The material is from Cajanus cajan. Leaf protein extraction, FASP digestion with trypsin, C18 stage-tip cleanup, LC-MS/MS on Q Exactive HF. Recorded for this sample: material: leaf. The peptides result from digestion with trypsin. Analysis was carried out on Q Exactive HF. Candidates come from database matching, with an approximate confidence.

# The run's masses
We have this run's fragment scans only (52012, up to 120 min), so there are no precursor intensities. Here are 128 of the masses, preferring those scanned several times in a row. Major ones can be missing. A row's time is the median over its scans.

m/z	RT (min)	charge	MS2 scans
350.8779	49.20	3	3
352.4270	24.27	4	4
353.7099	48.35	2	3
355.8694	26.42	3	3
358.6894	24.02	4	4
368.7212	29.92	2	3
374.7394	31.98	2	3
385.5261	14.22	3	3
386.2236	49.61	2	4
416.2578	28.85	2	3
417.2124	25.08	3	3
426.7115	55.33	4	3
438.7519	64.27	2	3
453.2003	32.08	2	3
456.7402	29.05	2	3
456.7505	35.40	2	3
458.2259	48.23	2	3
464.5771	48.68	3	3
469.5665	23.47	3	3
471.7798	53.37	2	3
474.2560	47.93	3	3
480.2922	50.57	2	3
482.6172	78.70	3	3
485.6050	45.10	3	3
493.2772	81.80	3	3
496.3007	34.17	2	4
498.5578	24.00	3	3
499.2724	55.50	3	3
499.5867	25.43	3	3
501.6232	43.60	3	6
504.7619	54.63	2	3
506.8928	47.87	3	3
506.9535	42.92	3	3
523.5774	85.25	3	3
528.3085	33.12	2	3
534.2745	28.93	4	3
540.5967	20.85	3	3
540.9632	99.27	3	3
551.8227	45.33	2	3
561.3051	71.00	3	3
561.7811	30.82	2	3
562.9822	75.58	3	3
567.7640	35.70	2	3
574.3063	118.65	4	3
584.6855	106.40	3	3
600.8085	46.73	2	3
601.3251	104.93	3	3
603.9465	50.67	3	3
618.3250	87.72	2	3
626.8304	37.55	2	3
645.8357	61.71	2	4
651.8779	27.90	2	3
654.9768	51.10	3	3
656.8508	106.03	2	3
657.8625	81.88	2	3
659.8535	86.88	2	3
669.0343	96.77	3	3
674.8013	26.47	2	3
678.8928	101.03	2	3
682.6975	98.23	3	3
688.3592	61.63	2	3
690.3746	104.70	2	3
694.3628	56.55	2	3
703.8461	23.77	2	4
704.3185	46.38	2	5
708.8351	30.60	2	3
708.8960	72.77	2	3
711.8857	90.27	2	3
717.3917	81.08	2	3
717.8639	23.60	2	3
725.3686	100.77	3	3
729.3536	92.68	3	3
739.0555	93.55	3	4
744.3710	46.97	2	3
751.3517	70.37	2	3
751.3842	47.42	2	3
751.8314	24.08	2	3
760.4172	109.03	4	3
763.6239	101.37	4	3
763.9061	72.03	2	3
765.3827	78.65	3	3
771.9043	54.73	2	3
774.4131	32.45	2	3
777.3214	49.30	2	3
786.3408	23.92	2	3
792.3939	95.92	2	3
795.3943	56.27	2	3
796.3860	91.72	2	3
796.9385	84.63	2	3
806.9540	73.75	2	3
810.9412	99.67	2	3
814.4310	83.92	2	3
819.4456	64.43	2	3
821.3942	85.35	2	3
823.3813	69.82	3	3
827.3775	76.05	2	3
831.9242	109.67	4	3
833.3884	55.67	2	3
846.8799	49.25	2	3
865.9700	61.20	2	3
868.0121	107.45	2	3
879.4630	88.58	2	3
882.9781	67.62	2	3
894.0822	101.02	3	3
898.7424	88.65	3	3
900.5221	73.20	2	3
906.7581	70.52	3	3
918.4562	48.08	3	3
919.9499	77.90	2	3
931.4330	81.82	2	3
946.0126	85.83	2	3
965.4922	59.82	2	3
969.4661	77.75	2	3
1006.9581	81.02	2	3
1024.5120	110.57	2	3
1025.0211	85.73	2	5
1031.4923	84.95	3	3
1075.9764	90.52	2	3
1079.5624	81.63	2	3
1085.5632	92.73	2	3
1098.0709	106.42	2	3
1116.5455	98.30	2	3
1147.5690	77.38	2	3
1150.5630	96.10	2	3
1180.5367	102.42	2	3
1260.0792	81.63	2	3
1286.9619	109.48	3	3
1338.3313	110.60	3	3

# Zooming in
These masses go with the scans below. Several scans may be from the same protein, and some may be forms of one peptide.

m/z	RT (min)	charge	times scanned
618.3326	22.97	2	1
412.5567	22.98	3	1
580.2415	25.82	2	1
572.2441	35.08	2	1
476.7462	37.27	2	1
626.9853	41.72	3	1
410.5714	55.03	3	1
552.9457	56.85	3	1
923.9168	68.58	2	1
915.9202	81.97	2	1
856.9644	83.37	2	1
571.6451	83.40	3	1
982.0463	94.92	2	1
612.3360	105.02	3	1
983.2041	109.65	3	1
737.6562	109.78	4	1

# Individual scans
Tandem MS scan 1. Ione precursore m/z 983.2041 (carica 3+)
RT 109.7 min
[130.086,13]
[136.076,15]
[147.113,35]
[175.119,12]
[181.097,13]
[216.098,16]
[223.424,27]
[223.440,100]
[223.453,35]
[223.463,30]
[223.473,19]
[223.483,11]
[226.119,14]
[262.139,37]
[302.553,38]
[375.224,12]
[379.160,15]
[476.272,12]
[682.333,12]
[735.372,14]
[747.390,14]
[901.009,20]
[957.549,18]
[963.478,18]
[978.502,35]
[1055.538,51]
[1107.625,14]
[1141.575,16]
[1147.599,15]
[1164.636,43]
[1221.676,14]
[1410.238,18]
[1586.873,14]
Peak assignments: 147.113: y1+ +K, 262.139: y2+ +D, 375.224: y3+ +L, 476.272: y4+ +T, 1586.873: y15+, 901.009: y17++ +LT, 957.549: y18++ +I, 1164.636: y22++, 735.372: b6+, 963.478: b8+ +DI, 1147.599: b10+ +AI, 130.086: y1-NH3+, 216.098: int TGG, 379.160: int SQY, 136.076: immonium Y
Peptide: KSQYLDDIAILTGGTVIREEVGLTLDK
Reliability: 0.90
From: RuBisCO large subunit-binding protein subunit beta, chloroplastic (KK1_014420, A0A151SW31)

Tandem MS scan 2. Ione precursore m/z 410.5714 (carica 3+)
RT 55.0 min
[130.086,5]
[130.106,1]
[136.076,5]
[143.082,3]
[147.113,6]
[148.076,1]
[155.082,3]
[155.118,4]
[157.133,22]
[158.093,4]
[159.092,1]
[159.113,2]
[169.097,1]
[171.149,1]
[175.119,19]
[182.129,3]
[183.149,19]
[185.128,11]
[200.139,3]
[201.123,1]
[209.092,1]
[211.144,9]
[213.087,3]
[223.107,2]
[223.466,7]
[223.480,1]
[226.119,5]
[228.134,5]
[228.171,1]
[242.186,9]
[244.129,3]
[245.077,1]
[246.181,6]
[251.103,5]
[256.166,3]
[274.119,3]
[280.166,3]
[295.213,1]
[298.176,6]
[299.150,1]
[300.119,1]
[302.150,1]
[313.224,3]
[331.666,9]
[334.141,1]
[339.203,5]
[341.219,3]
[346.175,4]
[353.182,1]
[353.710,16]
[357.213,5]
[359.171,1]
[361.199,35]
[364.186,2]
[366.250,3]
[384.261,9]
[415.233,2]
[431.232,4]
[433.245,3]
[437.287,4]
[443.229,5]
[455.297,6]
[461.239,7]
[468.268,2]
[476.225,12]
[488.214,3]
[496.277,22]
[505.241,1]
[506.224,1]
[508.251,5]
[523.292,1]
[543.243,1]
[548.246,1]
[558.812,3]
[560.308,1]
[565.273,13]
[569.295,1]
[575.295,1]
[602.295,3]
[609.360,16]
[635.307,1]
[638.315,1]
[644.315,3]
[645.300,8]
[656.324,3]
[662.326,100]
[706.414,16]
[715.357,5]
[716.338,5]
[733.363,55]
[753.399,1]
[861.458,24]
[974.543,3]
Peak assignments: 175.119: y1+ +R, 508.251: y4+ +FGE, 565.273: y5+ +G, 662.326: y6+ +P, 331.666: y6++, 733.363: y7+ +A, 861.458: y8+ +K, 431.232: y8++, 974.543: y9+ +L, 523.292: y10++ +A, 558.812: y11++ +A, 185.128: b2+ +IA, 256.166: b3+ +A, 158.093: y1-NH3+, 548.246: y5-NH3+, 644.315: y6-H2O+, 645.300: y6-NH3+, 715.357: y7-H2O+, 716.338: y7-NH3+, 157.133: a2+, 228.171: a3+, 143.082: int AA, 155.082: int PG, 169.097: int AP, 200.139: int KA, 226.119: int APG, 242.186: int LK, 302.150: int PGF, 313.224: int ALK, 334.141: int FGE, 359.171: int PGFG, 384.261: int AALK, 488.214: int PGFGE
Peptide: IAALKAPGFGER
Reliability: 0.99
From: RuBisCO large subunit-binding protein subunit beta, chloroplastic (KK1_014420, A0A151SW31)

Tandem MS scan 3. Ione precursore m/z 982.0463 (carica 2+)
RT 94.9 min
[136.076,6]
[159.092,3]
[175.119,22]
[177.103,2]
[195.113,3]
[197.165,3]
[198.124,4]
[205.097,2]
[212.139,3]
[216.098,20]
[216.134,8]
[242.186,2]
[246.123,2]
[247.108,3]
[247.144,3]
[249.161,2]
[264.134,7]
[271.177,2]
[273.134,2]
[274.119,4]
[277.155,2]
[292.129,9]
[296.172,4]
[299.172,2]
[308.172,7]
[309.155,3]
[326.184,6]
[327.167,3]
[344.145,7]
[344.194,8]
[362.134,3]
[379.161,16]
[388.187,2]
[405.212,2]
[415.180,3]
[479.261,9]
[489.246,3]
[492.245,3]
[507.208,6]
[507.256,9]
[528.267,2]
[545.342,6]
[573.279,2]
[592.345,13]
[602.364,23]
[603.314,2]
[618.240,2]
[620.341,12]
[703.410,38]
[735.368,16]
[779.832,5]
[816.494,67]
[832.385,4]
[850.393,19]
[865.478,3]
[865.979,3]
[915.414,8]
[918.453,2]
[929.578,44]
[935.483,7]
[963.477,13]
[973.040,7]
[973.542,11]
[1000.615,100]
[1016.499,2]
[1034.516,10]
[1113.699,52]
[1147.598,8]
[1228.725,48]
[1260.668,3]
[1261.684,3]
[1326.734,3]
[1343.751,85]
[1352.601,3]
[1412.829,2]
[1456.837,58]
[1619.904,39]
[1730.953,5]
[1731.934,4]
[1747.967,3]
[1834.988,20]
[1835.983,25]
Relative to scan 1, this peptide measures about 984.51 Da lighter. Shared peaks include that scan's b6+, b8+ and b10+. Moved by the same mass: that scan's y15+ to 602.364 (y6+ here).
Peak assignments: 175.119: y1+ +R, 545.342: y5+, 602.364: y6+ +G, 703.410: y7+ +T, 816.494: y8+ +L, 929.578: y9+ +I, 1000.615: y10+ +A, 1113.699: y11+ +I, 1228.725: y12+ +D, 1343.751: y13+ +D, 1456.837: y14+ +L, 1619.904: y15+ +Y, 1747.967: y16+ +Q, 1834.988: y17+ +S, 216.134: b2+ +KS, 344.194: b3+ +Q, 507.256: b4+ +Y, 620.341: b5+ +L, 735.368: b6+ +D, 850.393: b7+ +D, 963.477: b8+ +I, 1034.516: b9+ +A, 1147.598: b10+ +I, 271.177: y2-NH3+, 1326.734: y13-NH3+, 865.478: y16-H2O++, 198.124: b2-H2O+, 326.184: b3-H2O+, 327.167: b3-NH3+, 489.246: b4-H2O+, 603.314: b5-NH3+, 832.385: b7-H2O+, 1016.499: b9-H2O+, 479.261: a4+, 592.345: a5+, 935.483: a8+, 973.040: p-H2O++, 973.542: p-NH3++, 216.098: int SQ, 249.161: int YL-CO, 264.134: int QY-CO, 277.155: int YL, 292.129: int QY, 344.145: int LDD, 379.161: int SQY, 405.212: int QYL, 415.180: int DDIA, 492.245: int SQYL, 507.208: int YLDD, 136.076: immonium Y, 865.979: y16-H2O++ 13C, 1835.983: y17+ 13C
Peptide: KSQYLDDIAILTGGTVIR
Reliability: 0.99
From: RuBisCO large subunit-binding protein subunit beta, chloroplastic (KK1_014420, A0A151SW31)

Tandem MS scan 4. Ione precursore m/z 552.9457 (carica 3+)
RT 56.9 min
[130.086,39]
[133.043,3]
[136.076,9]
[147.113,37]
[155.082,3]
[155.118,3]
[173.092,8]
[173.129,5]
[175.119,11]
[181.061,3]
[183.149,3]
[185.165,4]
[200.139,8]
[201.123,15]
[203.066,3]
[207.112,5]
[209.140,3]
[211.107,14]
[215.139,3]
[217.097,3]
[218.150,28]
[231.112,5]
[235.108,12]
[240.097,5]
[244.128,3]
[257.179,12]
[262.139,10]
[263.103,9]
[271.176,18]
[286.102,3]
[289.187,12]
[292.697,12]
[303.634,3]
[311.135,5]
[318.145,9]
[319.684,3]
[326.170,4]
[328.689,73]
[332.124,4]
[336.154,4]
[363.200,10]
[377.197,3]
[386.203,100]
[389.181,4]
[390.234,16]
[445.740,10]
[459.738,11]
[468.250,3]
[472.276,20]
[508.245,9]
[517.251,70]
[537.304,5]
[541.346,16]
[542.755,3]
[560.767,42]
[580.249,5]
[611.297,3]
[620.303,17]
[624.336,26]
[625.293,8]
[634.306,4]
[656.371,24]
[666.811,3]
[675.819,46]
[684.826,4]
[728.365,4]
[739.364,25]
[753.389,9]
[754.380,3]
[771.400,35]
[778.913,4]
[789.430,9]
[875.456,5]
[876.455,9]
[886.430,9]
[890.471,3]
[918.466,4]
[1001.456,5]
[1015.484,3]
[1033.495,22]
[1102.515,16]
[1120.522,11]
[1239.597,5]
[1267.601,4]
Peak assignments: 147.113: y1+ +K, 218.150: y2+ +A, 289.187: y3+ +A, 390.234: y4+ +T, 537.304: y5+ +F, 624.336: y6+ +S, 739.364: y7+ +D, 886.430: y8+ +F, 1001.456: y9+ +D, 541.346: b4+, 271.176: b4++, 656.371: b5+ +D, 328.689: b5++, 771.400: b6+ +D, 386.203: b6++, 918.466: b7+ +F, 459.738: b7++, 1033.495: b8+ +D, 517.251: b8++, 1120.522: b9+ +S, 560.767: b9++, 1267.601: b10+ +F, 634.306: b10++, 684.826: b11++ +T, 130.086: y1-NH3+, 200.139: y2-H2O+, 201.123: y2-NH3+, 319.684: b5-H2O++, 753.389: b6-H2O+, 754.380: b6-NH3+, 377.197: b6-H2O++, 1015.484: b8-H2O+, 508.245: b8-H2O++, 1102.515: b9-H2O+, 625.293: b10-H2O++, 675.819: b11-H2O++, 890.471: a7+, 1239.597: a10+, 155.082: int TA-H2O, 173.092: int TA, 203.066: int DS, 207.112: int SF-CO, 217.097: int SF-H2O, 235.108: int SF, 244.128: int TAA, 263.103: int DF, 318.145: int SFT-H2O, 336.154: int SFT
Peptide: R(+14.02)KLEDDFDSFTAAK
Reliability: 0.40
Other possibilities: RKLE(+14.02)DDFDSFTAAK (prob. 0.25); RK(+14.02)LEDDFDSFTAAK (prob. 0.25)
The doubt is over which residue is modified.
From: UspA domain-containing protein (KK1_014191, A0A151SVF5)

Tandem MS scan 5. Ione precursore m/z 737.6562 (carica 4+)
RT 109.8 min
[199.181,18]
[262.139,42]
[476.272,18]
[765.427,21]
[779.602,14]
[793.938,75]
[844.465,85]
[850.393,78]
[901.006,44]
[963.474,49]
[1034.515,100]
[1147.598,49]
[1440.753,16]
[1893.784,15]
Same neutral mass as scan 1, at another charge and at about the same time. Shared peaks include scan 1's b8+, b10+, y2+, y4+ and y17++.
Peak assignments: 262.139: y2+ +DK, 476.272: y4+ +TL, 765.427: y14++, 793.938: y15++ +G, 844.465: y16++ +T, 901.006: y17++ +L, 850.393: b7+, 963.474: b8+ +I, 1034.515: b9+ +A, 1147.598: b10+ +I
Peptide: KSQYLDDIAILTGGTVIREEVGLTLDK
Reliability: 0.90
From: RuBisCO large subunit-binding protein subunit beta, chloroplastic (KK1_014420, A0A151SW31)

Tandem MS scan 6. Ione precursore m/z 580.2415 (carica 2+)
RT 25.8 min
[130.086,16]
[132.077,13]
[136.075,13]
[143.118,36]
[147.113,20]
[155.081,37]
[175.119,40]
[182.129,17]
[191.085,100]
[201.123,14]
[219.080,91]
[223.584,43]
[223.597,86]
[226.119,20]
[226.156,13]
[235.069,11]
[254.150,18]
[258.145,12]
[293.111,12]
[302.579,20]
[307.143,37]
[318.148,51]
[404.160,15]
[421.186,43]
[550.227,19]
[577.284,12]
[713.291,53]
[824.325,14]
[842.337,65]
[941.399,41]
Peak assignments: 147.113: y1+ +K, 307.143: y2+ +C(+57.02), 421.186: y3+ +N, 550.227: y4+ +E, 713.291: y5+ +Y, 842.337: y6+ +E, 941.399: y7+ +V, 219.080: b2+ +M(+15.99)A, 318.148: b3+ +V, 130.086: y1-NH3+, 404.160: y3-NH3+, 824.325: y6-H2O+, 155.081: b2-CH4SO+, 254.150: b3-CH4SO+, 191.085: a2+, 293.111: int EY, 136.075: immonium Y
Peptide: M(+15.99)AVEYENC(+57.02)K
Reliability: 0.99
From: RuBisCO large subunit-binding protein subunit beta, chloroplastic (KK1_014420, A0A151SW31)

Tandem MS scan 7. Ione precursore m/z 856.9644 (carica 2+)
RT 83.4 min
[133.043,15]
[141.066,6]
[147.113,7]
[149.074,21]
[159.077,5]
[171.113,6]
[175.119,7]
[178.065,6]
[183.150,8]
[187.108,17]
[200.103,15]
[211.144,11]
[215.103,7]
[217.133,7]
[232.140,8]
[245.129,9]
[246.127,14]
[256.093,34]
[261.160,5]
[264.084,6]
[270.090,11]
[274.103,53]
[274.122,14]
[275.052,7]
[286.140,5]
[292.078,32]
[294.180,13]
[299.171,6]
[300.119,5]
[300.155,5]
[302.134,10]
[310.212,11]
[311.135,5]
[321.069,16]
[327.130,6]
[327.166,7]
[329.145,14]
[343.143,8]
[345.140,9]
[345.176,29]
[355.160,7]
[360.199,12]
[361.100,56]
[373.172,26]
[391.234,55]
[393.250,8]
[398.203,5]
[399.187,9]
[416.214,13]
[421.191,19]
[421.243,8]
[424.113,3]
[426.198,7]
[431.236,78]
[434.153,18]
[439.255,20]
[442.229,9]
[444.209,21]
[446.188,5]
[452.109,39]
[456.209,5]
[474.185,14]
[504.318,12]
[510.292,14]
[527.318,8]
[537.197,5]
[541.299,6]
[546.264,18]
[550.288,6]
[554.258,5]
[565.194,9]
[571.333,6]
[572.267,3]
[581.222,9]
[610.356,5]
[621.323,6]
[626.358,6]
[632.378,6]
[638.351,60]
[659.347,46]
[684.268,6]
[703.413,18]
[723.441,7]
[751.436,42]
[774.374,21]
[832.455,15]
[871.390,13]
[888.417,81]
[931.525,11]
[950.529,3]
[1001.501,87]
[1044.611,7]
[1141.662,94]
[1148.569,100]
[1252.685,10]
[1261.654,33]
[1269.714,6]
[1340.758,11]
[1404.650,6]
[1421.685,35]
Peak assignments: 147.113: y1+ +K, 294.180: y2+ +F, 391.234: y3+ +P, 504.318: y4+ +I, 632.378: y5+ +Q, 703.413: y6+ +A, 832.455: y7+ +E, 931.525: y8+ +V, 1044.611: y9+ +L, 1141.662: y10+ +P, 571.333: y10++, 1269.714: y11+ +Q, 1340.758: y12+ +A, 159.077: b2+ +AS, 274.103: b3+ +D, 373.172: b4+ +V, 444.209: b5+ +A, 572.267: b6+ +Q, 1252.685: y11-NH3+, 626.358: y11-H2O++, 141.066: b2-H2O+, 256.093: b3-H2O+, 355.160: b4-H2O+, 426.198: b5-H2O+, 554.258: b6-H2O+, 345.176: a4+, 416.214: a5+, 286.140: int DVA, 299.171: int VAQ, 300.155: int VEA, 302.134: int SDV, 310.212: int PLV, 311.135: int EAQ-H2O, 329.145: int EAQ, 439.255: int PLVE, 442.229: int EAQI, 510.292: int PLVEA, 638.351: int PLVEAQ
Peptide: ASDVAQPLVEAQIPFK
Reliability: 0.99
From: UspA domain-containing protein (KK1_014191, A0A151SVF5)
Apparently also in the isolation window: MC(+57.02)C(+57.02)LFINDLDAGAGR [z=2] - 175.119: y1+, 232.140: y2+, 292.078: b2+, 360.199: y4+, 431.236: y5+, 452.109: b3+, 546.264: y6+, 565.194: b4+, 659.347: y7+, 774.374: y8+, 888.417: y9+, 1001.501: y10+, 1148.569: y11+, 1261.654: y12+, 1421.685: y13+

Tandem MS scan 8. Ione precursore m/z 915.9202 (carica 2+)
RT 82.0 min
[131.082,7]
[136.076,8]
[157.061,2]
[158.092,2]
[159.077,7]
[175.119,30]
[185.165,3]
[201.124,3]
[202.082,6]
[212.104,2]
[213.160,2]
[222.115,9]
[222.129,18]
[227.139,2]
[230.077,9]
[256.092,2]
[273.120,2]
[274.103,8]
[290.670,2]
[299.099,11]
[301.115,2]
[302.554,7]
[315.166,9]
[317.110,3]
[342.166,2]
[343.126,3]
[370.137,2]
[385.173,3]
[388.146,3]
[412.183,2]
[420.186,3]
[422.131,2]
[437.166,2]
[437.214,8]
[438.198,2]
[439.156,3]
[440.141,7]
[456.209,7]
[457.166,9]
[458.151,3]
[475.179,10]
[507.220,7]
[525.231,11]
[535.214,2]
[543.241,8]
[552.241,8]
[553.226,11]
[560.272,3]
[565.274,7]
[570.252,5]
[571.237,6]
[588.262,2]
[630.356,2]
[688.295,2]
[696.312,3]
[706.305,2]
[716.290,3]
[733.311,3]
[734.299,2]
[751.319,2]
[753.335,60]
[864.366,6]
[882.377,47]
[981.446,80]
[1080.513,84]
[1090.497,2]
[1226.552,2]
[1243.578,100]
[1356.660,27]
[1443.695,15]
Peak assignments: 175.119: y1+ +R, 437.214: y3+ +FD, 565.274: y4+ +Q, 696.312: y5+ +M, 753.335: y6+ +G, 882.377: y7+ +E, 981.446: y8+ +V, 1080.513: y9+ +V, 1243.578: y10+ +Y, 1356.660: y11+ +L, 1443.695: y12+ +S, 159.077: b2+ +SA, 274.103: b3+ +D, 388.146: b4+ +N, 475.179: b5+ +S, 588.262: b6+ +L, 751.319: b7+ +Y, 158.092: y1-NH3+, 273.120: y2-NH3+, 420.186: y3-NH3+, 864.366: y7-H2O+, 1226.552: y10-NH3+, 256.092: b3-H2O+, 370.137: b4-H2O+, 457.166: b5-H2O+, 458.151: b5-NH3+, 570.252: b6-H2O+, 571.237: b6-NH3+, 733.311: b7-H2O+, 734.299: b7-NH3+, 131.082: a2+, 201.124: int SL, 202.082: int NS, 230.077: int DN, 299.099: int DNS-H2O, 301.115: int ADN, 315.166: int NSL, 317.110: int DNS, 136.076: immonium Y
Peptide: SADNSLYVVEGMQFDR
Reliability: 0.99
From: RuBisCO large subunit-binding protein subunit beta, chloroplastic (KK1_014420, A0A151SW31)

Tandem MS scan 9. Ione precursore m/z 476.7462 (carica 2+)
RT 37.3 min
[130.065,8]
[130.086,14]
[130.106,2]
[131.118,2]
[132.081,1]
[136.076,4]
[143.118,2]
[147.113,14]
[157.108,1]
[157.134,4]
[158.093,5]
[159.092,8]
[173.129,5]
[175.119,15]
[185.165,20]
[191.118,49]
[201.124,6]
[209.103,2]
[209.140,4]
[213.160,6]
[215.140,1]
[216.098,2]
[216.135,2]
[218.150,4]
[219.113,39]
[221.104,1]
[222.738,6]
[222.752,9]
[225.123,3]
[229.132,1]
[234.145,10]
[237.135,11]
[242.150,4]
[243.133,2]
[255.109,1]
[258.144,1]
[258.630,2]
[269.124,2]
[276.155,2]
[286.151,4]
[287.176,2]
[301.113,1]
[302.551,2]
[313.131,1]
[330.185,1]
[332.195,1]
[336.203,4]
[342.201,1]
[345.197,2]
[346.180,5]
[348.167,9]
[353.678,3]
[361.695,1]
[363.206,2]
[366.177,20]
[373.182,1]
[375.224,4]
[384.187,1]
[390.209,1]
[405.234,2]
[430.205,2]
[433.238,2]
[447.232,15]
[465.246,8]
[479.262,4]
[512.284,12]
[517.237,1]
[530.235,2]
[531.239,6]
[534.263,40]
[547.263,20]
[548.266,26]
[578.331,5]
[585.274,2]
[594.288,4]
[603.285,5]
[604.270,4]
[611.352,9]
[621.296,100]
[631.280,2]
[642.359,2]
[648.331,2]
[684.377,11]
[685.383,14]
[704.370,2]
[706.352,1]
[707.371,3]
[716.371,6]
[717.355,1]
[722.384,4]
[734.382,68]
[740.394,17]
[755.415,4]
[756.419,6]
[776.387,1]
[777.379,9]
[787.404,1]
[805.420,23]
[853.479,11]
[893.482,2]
Peak assignments: 175.119: y1+ +R, 390.209: y3+ +SQ, 447.232: y4+ +G, 534.263: y5+ +S, 621.296: y6+ +S, 734.382: y7+ +L, 805.420: y8+ +A, 219.113: b2+ +FA, 332.195: b3+ +L, 157.108: y1-H2O+, 158.093: y1-NH3+, 286.151: y2-NH3+, 373.182: y3-NH3+, 430.205: y4-NH3+, 517.237: y5-NH3+, 258.630: y5-H2O++, 603.285: y6-H2O+, 604.270: y6-NH3+, 716.371: y7-H2O+, 717.355: y7-NH3+, 787.404: y8-H2O+, 191.118: a2+, 173.129: int LS-CO, 201.124: int LS, 216.098: int SQ
Peptide: FALSSGSQR
Reliability: 0.99
From: UspA domain-containing protein (KK1_014191, A0A151SVF5)

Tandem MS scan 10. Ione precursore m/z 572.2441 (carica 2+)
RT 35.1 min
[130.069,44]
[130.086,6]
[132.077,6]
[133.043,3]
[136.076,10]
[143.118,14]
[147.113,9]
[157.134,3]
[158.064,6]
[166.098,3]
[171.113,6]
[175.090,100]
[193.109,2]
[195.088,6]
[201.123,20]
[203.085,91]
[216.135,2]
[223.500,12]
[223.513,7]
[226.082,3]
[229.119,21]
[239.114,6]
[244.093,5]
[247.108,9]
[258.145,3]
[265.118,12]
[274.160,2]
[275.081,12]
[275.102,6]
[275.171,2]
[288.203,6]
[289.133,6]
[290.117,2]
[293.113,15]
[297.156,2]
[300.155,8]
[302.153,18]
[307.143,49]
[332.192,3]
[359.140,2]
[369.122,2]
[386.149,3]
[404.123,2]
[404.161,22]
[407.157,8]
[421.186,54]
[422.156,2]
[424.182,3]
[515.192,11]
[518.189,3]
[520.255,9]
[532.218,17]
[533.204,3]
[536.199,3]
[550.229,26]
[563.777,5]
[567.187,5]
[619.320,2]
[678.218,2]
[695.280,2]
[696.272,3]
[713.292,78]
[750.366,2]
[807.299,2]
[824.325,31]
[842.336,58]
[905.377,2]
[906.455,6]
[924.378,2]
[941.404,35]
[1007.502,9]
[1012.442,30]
Compared with scan 6, the neutral mass is about 15.99 Da lighter. Shared peaks include scan 6's y1+, y2+, y3+, y4+, y5+, y6+ and y7+. Moved by the same mass: scan 6's b2+ to 203.085, b3+ to 302.153.
Peak assignments: 147.113: y1+ +K, 307.143: y2+ +C(+57.02), 421.186: y3+ +N, 550.229: y4+ +E, 713.292: y5+ +Y, 842.336: y6+ +E, 941.404: y7+ +V, 1012.442: y8+ +A, 203.085: b2+ +MA, 302.153: b3+ +V, 130.086: y1-NH3+, 289.133: y2-H2O+, 290.117: y2-NH3+, 404.161: y3-NH3+, 532.218: y4-H2O+, 533.204: y4-NH3+, 695.280: y5-H2O+, 696.272: y5-NH3+, 824.325: y6-H2O+, 924.378: y7-NH3+, 175.090: a2+, 274.160: a3+, 143.118: int AV-CO, 171.113: int AV, 201.123: int VE-CO, 226.082: int EN-H2O, 229.119: int VE, 244.093: int EN, 265.118: int EY-CO, 275.081: int NC(+57.02), 275.102: int EY-H2O, 293.113: int EY, 300.155: int AVE, 404.123: int ENC(+57.02), 407.157: int YEN, 422.156: int EYE, 536.199: int EYEN, 567.187: int YENC(+57.02), 133.043: immonium C(cam), 136.076: immonium Y
Peptide: MAVEYENC(+57.02)K
Reliability: 0.99
From: RuBisCO large subunit-binding protein subunit beta, chloroplastic (KK1_014420, A0A151SW31)
Apparently also in the isolation window: HTGVMVGMGQK [z=2] - 239.114: b2+, 275.171: y2+, 332.192: y3+, 520.255: y5+, 619.320: y6+, 750.366: y7+, 906.455: y9+, 1007.502: y10+

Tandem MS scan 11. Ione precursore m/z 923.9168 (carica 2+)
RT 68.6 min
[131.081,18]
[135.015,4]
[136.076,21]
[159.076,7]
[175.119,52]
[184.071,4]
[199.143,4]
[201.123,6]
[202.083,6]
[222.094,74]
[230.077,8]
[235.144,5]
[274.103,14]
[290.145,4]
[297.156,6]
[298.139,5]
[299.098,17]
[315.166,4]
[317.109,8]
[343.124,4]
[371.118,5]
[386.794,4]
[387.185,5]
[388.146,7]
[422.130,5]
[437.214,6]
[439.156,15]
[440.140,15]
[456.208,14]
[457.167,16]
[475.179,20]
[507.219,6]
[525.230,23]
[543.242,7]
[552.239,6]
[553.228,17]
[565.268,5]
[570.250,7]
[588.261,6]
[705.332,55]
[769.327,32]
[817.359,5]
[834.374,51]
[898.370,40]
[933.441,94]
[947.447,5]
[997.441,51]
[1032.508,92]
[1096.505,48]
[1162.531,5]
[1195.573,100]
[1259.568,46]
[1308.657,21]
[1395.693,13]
Relative to scan 8, this peptide measures about 15.99 Da heavier. Recurring here: that scan's b2+, b3+, b4+, b5+, b6+, y1+, y3+ and y4+. Moved by the same mass: scan 8's y6+ to 769.327, y7+ to 898.370, y8+ to 997.441, y9+ to 1096.505, y10+ to 1259.568.
Peak assignments: 175.119: y1+ +R, 290.145: y2+ +D, 437.214: y3+ +F, 565.268: y4+ +Q, 769.327: y6+ +GM(+15.99), 898.370: y7+ +E, 997.441: y8+ +V, 1096.505: y9+ +V, 1259.568: y10+ +Y, 159.076: b2+ +SA, 274.103: b3+ +D, 388.146: b4+ +N, 475.179: b5+ +S, 588.261: b6+ +L, 705.332: y6-CH4SO+, 834.374: y7-CH4SO+, 933.441: y8-CH4SO+, 1032.508: y9-CH4SO+, 1195.573: y10-CH4SO+, 1308.657: y11-CH4SO+, 1395.693: y12-CH4SO+, 371.118: b4-NH3+, 457.167: b5-H2O+, 570.250: b6-H2O+, 131.081: a2+, 297.156: int NSL-H2O, 299.098: int DNS-H2O, 315.166: int NSL, 317.109: int DNS, 136.076: immonium Y
Peptide: SADNSLYVVEGM(+15.99)QFDR
Reliability: 0.99
From: RuBisCO large subunit-binding protein subunit beta, chloroplastic (KK1_014420, A0A151SW31)

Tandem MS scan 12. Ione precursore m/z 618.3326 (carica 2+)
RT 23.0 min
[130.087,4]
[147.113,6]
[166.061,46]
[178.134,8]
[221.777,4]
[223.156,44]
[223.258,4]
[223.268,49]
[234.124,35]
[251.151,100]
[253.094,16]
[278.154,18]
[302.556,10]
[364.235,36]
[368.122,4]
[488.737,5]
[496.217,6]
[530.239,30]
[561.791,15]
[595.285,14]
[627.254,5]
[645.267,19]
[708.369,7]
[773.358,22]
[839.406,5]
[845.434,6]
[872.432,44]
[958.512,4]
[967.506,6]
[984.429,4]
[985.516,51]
Peak assignments: 147.113: y1+ +K, 278.154: y2+ +M, 530.239: y4+ +HD, 645.267: y5+ +D, 773.358: y6+ +K, 872.432: y7+ +V, 985.516: y8+ +I, 561.791: y9++ +H, 251.151: b2+ +IH, 364.235: b3+ +I, 958.512: b8+, 130.087: y1-NH3+, 627.254: y5-H2O+, 967.506: y8-H2O+, 223.156: a2+, 253.094: int DH, 368.122: int DHD, 496.217: int KDHD
Peptide: IHIVKDHDMK
Reliability: 0.99
From: UspA domain-containing protein (KK1_014191, A0A151SVF5)

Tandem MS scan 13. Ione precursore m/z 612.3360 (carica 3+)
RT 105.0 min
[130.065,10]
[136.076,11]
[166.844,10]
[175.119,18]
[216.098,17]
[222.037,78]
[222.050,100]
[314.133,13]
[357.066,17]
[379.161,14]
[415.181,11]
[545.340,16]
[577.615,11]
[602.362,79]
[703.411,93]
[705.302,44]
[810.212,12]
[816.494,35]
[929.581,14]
Compared with scan 3, this peptide measures about 128.09 Da lighter. Shared peaks include scan 3's y1+, y5+, y6+, y7+, y8+ and y9+. Shifted by that mass: that scan's b3+ to 216.098 (b2+ here), b4+ to 379.161 (b3+ here).
Peak assignments: 175.119: y1+ +R, 545.340: y5+, 602.362: y6+ +G, 703.411: y7+ +T, 816.494: y8+ +L, 929.581: y9+ +I, 216.098: b2+ +SQ, 379.161: b3+ +Y, 415.181: int DDIA, 136.076: immonium Y
Peptide: SQYLDDIAILTGGTVIR
Reliability: 0.99
From: RuBisCO large subunit-binding protein subunit beta, chloroplastic (KK1_014420, A0A151SW31)

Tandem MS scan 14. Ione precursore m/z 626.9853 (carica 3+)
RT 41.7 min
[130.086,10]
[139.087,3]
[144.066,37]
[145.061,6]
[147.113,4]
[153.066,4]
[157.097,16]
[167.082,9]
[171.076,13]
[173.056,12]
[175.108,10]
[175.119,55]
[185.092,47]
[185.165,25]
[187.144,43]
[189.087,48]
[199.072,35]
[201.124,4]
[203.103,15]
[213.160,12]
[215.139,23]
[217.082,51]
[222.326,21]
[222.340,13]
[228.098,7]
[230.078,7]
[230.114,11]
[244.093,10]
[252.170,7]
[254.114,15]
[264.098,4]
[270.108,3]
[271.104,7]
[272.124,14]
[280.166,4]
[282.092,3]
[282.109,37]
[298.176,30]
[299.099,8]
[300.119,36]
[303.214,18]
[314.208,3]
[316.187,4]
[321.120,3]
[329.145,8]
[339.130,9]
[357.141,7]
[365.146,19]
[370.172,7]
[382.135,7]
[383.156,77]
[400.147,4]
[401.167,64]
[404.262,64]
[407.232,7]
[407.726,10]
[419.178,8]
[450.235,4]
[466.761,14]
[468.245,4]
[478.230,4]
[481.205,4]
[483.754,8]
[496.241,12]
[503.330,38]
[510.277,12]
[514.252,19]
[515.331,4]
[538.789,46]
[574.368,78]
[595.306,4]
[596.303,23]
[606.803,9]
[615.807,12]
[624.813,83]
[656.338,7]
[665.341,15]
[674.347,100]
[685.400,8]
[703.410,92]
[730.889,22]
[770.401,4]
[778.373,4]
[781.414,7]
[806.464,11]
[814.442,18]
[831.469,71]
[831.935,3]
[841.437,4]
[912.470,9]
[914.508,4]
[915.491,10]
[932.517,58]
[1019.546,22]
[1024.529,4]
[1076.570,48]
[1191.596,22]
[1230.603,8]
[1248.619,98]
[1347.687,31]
Peak assignments: 175.119: y1+ +R, 303.214: y2+ +K, 404.262: y3+ +T, 503.330: y4+ +V, 252.170: y4++, 574.368: y5+ +A, 703.410: y6+ +E, 831.469: y7+ +Q, 932.517: y8+ +T, 466.761: y8++, 1019.546: y9+ +S, 510.277: y9++, 1076.570: y10+ +G, 538.789: y10++, 1191.596: y11+ +D, 596.303: y11++, 1248.619: y12+ +G, 624.813: y12++, 1347.687: y13+ +V, 674.347: y13++, 730.889: y14++ +I, 781.414: y15++ +T, 831.935: y16++ +T, 217.082: b2+ +DT, 419.178: b4+ +TT, 685.400: y6-H2O+, 814.442: y7-NH3+, 407.232: y7-H2O++, 407.726: y7-NH3++, 914.508: y8-H2O+, 915.491: y8-NH3+, 1230.603: y12-H2O+, 615.807: y12-H2O++, 665.341: y13-H2O++, 199.072: b2-H2O+, 300.119: b3-H2O+, 401.167: b4-H2O+, 514.252: b5-H2O+, 189.087: a2+, 145.061: int GS, 157.097: int VG, 173.056: int GD, 175.108: int TT-CO, 185.092: int TT-H2O, 185.165: int IV-CO, 187.144: int TI-CO, 201.124: int VT, 203.103: int TT, 213.160: int IV, 215.139: int TI, 230.078: int GDG, 230.114: int TQ, 272.124: int VGD, 298.176: int TTI-H2O, 314.208: int TIV, 316.187: int TTI, 329.145: int QEA
Peptide: DTTTIVGDGSTQEAVTKR
Reliability: 0.99
From: RuBisCO large subunit-binding protein subunit beta, chloroplastic (KK1_014420, A0A151SW31)

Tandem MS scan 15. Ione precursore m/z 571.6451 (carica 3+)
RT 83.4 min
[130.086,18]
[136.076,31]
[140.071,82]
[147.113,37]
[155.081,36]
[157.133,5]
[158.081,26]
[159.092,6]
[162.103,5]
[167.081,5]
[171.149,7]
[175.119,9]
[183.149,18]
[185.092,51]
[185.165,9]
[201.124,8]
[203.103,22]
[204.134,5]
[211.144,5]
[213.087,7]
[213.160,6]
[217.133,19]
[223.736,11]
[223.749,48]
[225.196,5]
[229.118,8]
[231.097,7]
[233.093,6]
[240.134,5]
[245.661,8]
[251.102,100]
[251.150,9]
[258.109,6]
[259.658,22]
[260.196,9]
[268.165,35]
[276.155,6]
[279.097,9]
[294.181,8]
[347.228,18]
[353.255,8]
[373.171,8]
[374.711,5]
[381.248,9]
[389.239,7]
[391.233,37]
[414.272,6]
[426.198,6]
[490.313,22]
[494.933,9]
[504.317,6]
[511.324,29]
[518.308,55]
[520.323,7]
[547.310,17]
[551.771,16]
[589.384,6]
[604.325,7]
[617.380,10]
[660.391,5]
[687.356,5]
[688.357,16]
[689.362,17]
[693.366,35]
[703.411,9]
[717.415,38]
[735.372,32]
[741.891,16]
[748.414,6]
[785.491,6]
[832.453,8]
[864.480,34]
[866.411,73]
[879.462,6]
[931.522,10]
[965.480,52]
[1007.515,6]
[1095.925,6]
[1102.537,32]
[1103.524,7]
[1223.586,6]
The same neutral mass as scan 7, in a different charge state and at about the same time. Shared peaks include scan 7's b4+, y1+, y2+, y3+, y4+, y6+, y7+ and y8+.
Peak assignments: 147.113: y1+ +K, 294.181: y2+ +F, 391.233: y3+ +P, 504.317: y4+ +I, 703.411: y6+ +AQ, 832.453: y7+ +E, 931.522: y8+ +V, 373.171: b4+, 130.086: y1-NH3+, 426.198: b5-H2O+
Peptide: ASDVAQPLVEAQIPFK
Reliability: 0.90
From: UspA domain-containing protein (KK1_014191, A0A151SVF5)

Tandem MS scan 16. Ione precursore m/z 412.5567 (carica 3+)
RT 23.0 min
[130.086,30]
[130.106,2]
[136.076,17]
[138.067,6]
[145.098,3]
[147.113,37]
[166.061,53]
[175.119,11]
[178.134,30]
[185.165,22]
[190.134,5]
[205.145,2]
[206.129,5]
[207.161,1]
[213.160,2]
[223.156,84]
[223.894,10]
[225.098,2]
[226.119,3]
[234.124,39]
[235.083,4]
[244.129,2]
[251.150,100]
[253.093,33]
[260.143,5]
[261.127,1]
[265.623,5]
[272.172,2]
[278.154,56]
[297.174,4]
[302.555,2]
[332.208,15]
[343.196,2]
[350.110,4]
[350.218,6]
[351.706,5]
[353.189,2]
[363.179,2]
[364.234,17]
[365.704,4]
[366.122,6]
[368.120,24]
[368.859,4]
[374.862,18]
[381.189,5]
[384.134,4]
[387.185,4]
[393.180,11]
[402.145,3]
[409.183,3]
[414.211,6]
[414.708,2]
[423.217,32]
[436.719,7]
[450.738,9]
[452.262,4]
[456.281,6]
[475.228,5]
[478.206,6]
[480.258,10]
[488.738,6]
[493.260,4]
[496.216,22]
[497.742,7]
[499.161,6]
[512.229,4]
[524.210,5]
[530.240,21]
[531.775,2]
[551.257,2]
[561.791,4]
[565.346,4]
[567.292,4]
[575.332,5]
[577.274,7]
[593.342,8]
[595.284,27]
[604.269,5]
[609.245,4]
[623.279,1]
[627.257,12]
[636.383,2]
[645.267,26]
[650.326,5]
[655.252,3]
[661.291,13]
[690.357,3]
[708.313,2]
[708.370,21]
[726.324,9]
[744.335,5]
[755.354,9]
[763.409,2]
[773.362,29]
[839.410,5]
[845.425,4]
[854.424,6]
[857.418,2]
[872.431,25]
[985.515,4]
Same neutral mass as scan 12, at another charge and at about the same time. Shared peaks include scan 12's y1+, y2+, y4+, y5+, y6+, y7+, y8+ and y9++.
Peak assignments: 147.113: y1+ +K, 278.154: y2+ +M, 393.180: y3+ +D, 530.240: y4+ +H, 265.623: y4++, 645.267: y5+ +D, 773.362: y6+ +K, 387.185: y6++, 872.431: y7+ +V, 436.719: y7++, 985.515: y8+ +I, 493.260: y8++, 561.791: y9++ +H, 374.862: y9+++, 251.150: b2+ +IH, 364.234: b3+ +I, 130.086: y1-NH3+, 260.143: y2-H2O+, 261.127: y2-NH3+, 512.229: y4-H2O+, 627.257: y5-H2O+, 755.354: y6-H2O+, 854.424: y7-H2O+, 223.156: a2+, 185.165: int IV-CO, 213.160: int IV, 225.098: int DH-CO, 244.129: int KD, 253.093: int DH, 343.196: int VKD, 350.218: int HIV, 368.120: int DHD, 381.189: int KDH, 384.134: int HDM, 456.281: int IVKD, 480.258: int VKDH, 496.216: int KDHD, 499.161: int DHDM
Peptide: IHIVKDHDMK
Reliability: 0.99
From: UspA domain-containing protein (KK1_014191, A0A151SVF5)

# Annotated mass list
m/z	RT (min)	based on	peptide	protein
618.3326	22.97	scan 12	IHIVKDHDMK	UspA domain-containing protein (A0A151SVF5)
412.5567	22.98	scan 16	IHIVKDHDMK	UspA domain-containing protein (A0A151SVF5)
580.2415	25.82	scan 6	M(+15.99)AVEYENC(+57.02)K	RuBisCO large subunit-binding protein subunit beta, chloroplastic (A0A151SW31)
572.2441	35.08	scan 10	MAVEYENC(+57.02)K	RuBisCO large subunit-binding protein subunit beta, chloroplastic (A0A151SW31)
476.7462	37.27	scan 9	FALSSGSQR	UspA domain-containing protein (A0A151SVF5)
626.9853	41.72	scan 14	DTTTIVGDGSTQEAVTKR	RuBisCO large subunit-binding protein subunit beta, chloroplastic (A0A151SW31)
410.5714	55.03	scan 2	IAALKAPGFGER	RuBisCO large subunit-binding protein subunit beta, chloroplastic (A0A151SW31)
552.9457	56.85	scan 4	R(+14.02)KLEDDFDSFTAAK (site uncertain)	UspA domain-containing protein (A0A151SVF5)
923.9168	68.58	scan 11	SADNSLYVVEGM(+15.99)QFDR	RuBisCO large subunit-binding protein subunit beta, chloroplastic (A0A151SW31)
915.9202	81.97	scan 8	SADNSLYVVEGMQFDR	RuBisCO large subunit-binding protein subunit beta, chloroplastic (A0A151SW31)
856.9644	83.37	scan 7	ASDVAQPLVEAQIPFK	UspA domain-containing protein (A0A151SVF5)
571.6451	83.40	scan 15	ASDVAQPLVEAQIPFK	UspA domain-containing protein (A0A151SVF5)
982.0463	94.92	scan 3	KSQYLDDIAILTGGTVIR	RuBisCO large subunit-binding protein subunit beta, chloroplastic (A0A151SW31)
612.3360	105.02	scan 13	SQYLDDIAILTGGTVIR	RuBisCO large subunit-binding protein subunit beta, chloroplastic (A0A151SW31)
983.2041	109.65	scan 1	KSQYLDDIAILTGGTVIREEVGLTLDK	RuBisCO large subunit-binding protein subunit beta, chloroplastic (A0A151SW31)
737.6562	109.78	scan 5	KSQYLDDIAILTGGTVIREEVGLTLDK	RuBisCO large subunit-binding protein subunit beta, chloroplastic (A0A151SW31)

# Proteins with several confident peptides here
- Scans 1, 2, 3, 5, 6, 8, 10, 11, 13 and 14: 7 peptides of RuBisCO large subunit-binding protein subunit beta, chloroplastic (KK1_014420, A0A151SW31). These scans cover residues 233-248, 262-270, 324-362 and 379-396 of its 595 residues.
- Scans 4, 7, 9, 12, 15 and 16: 4 peptides of UspA domain-containing protein (KK1_014191, A0A151SVF5). These scans cover residues 22-30 and 93-132 of its 269 residues.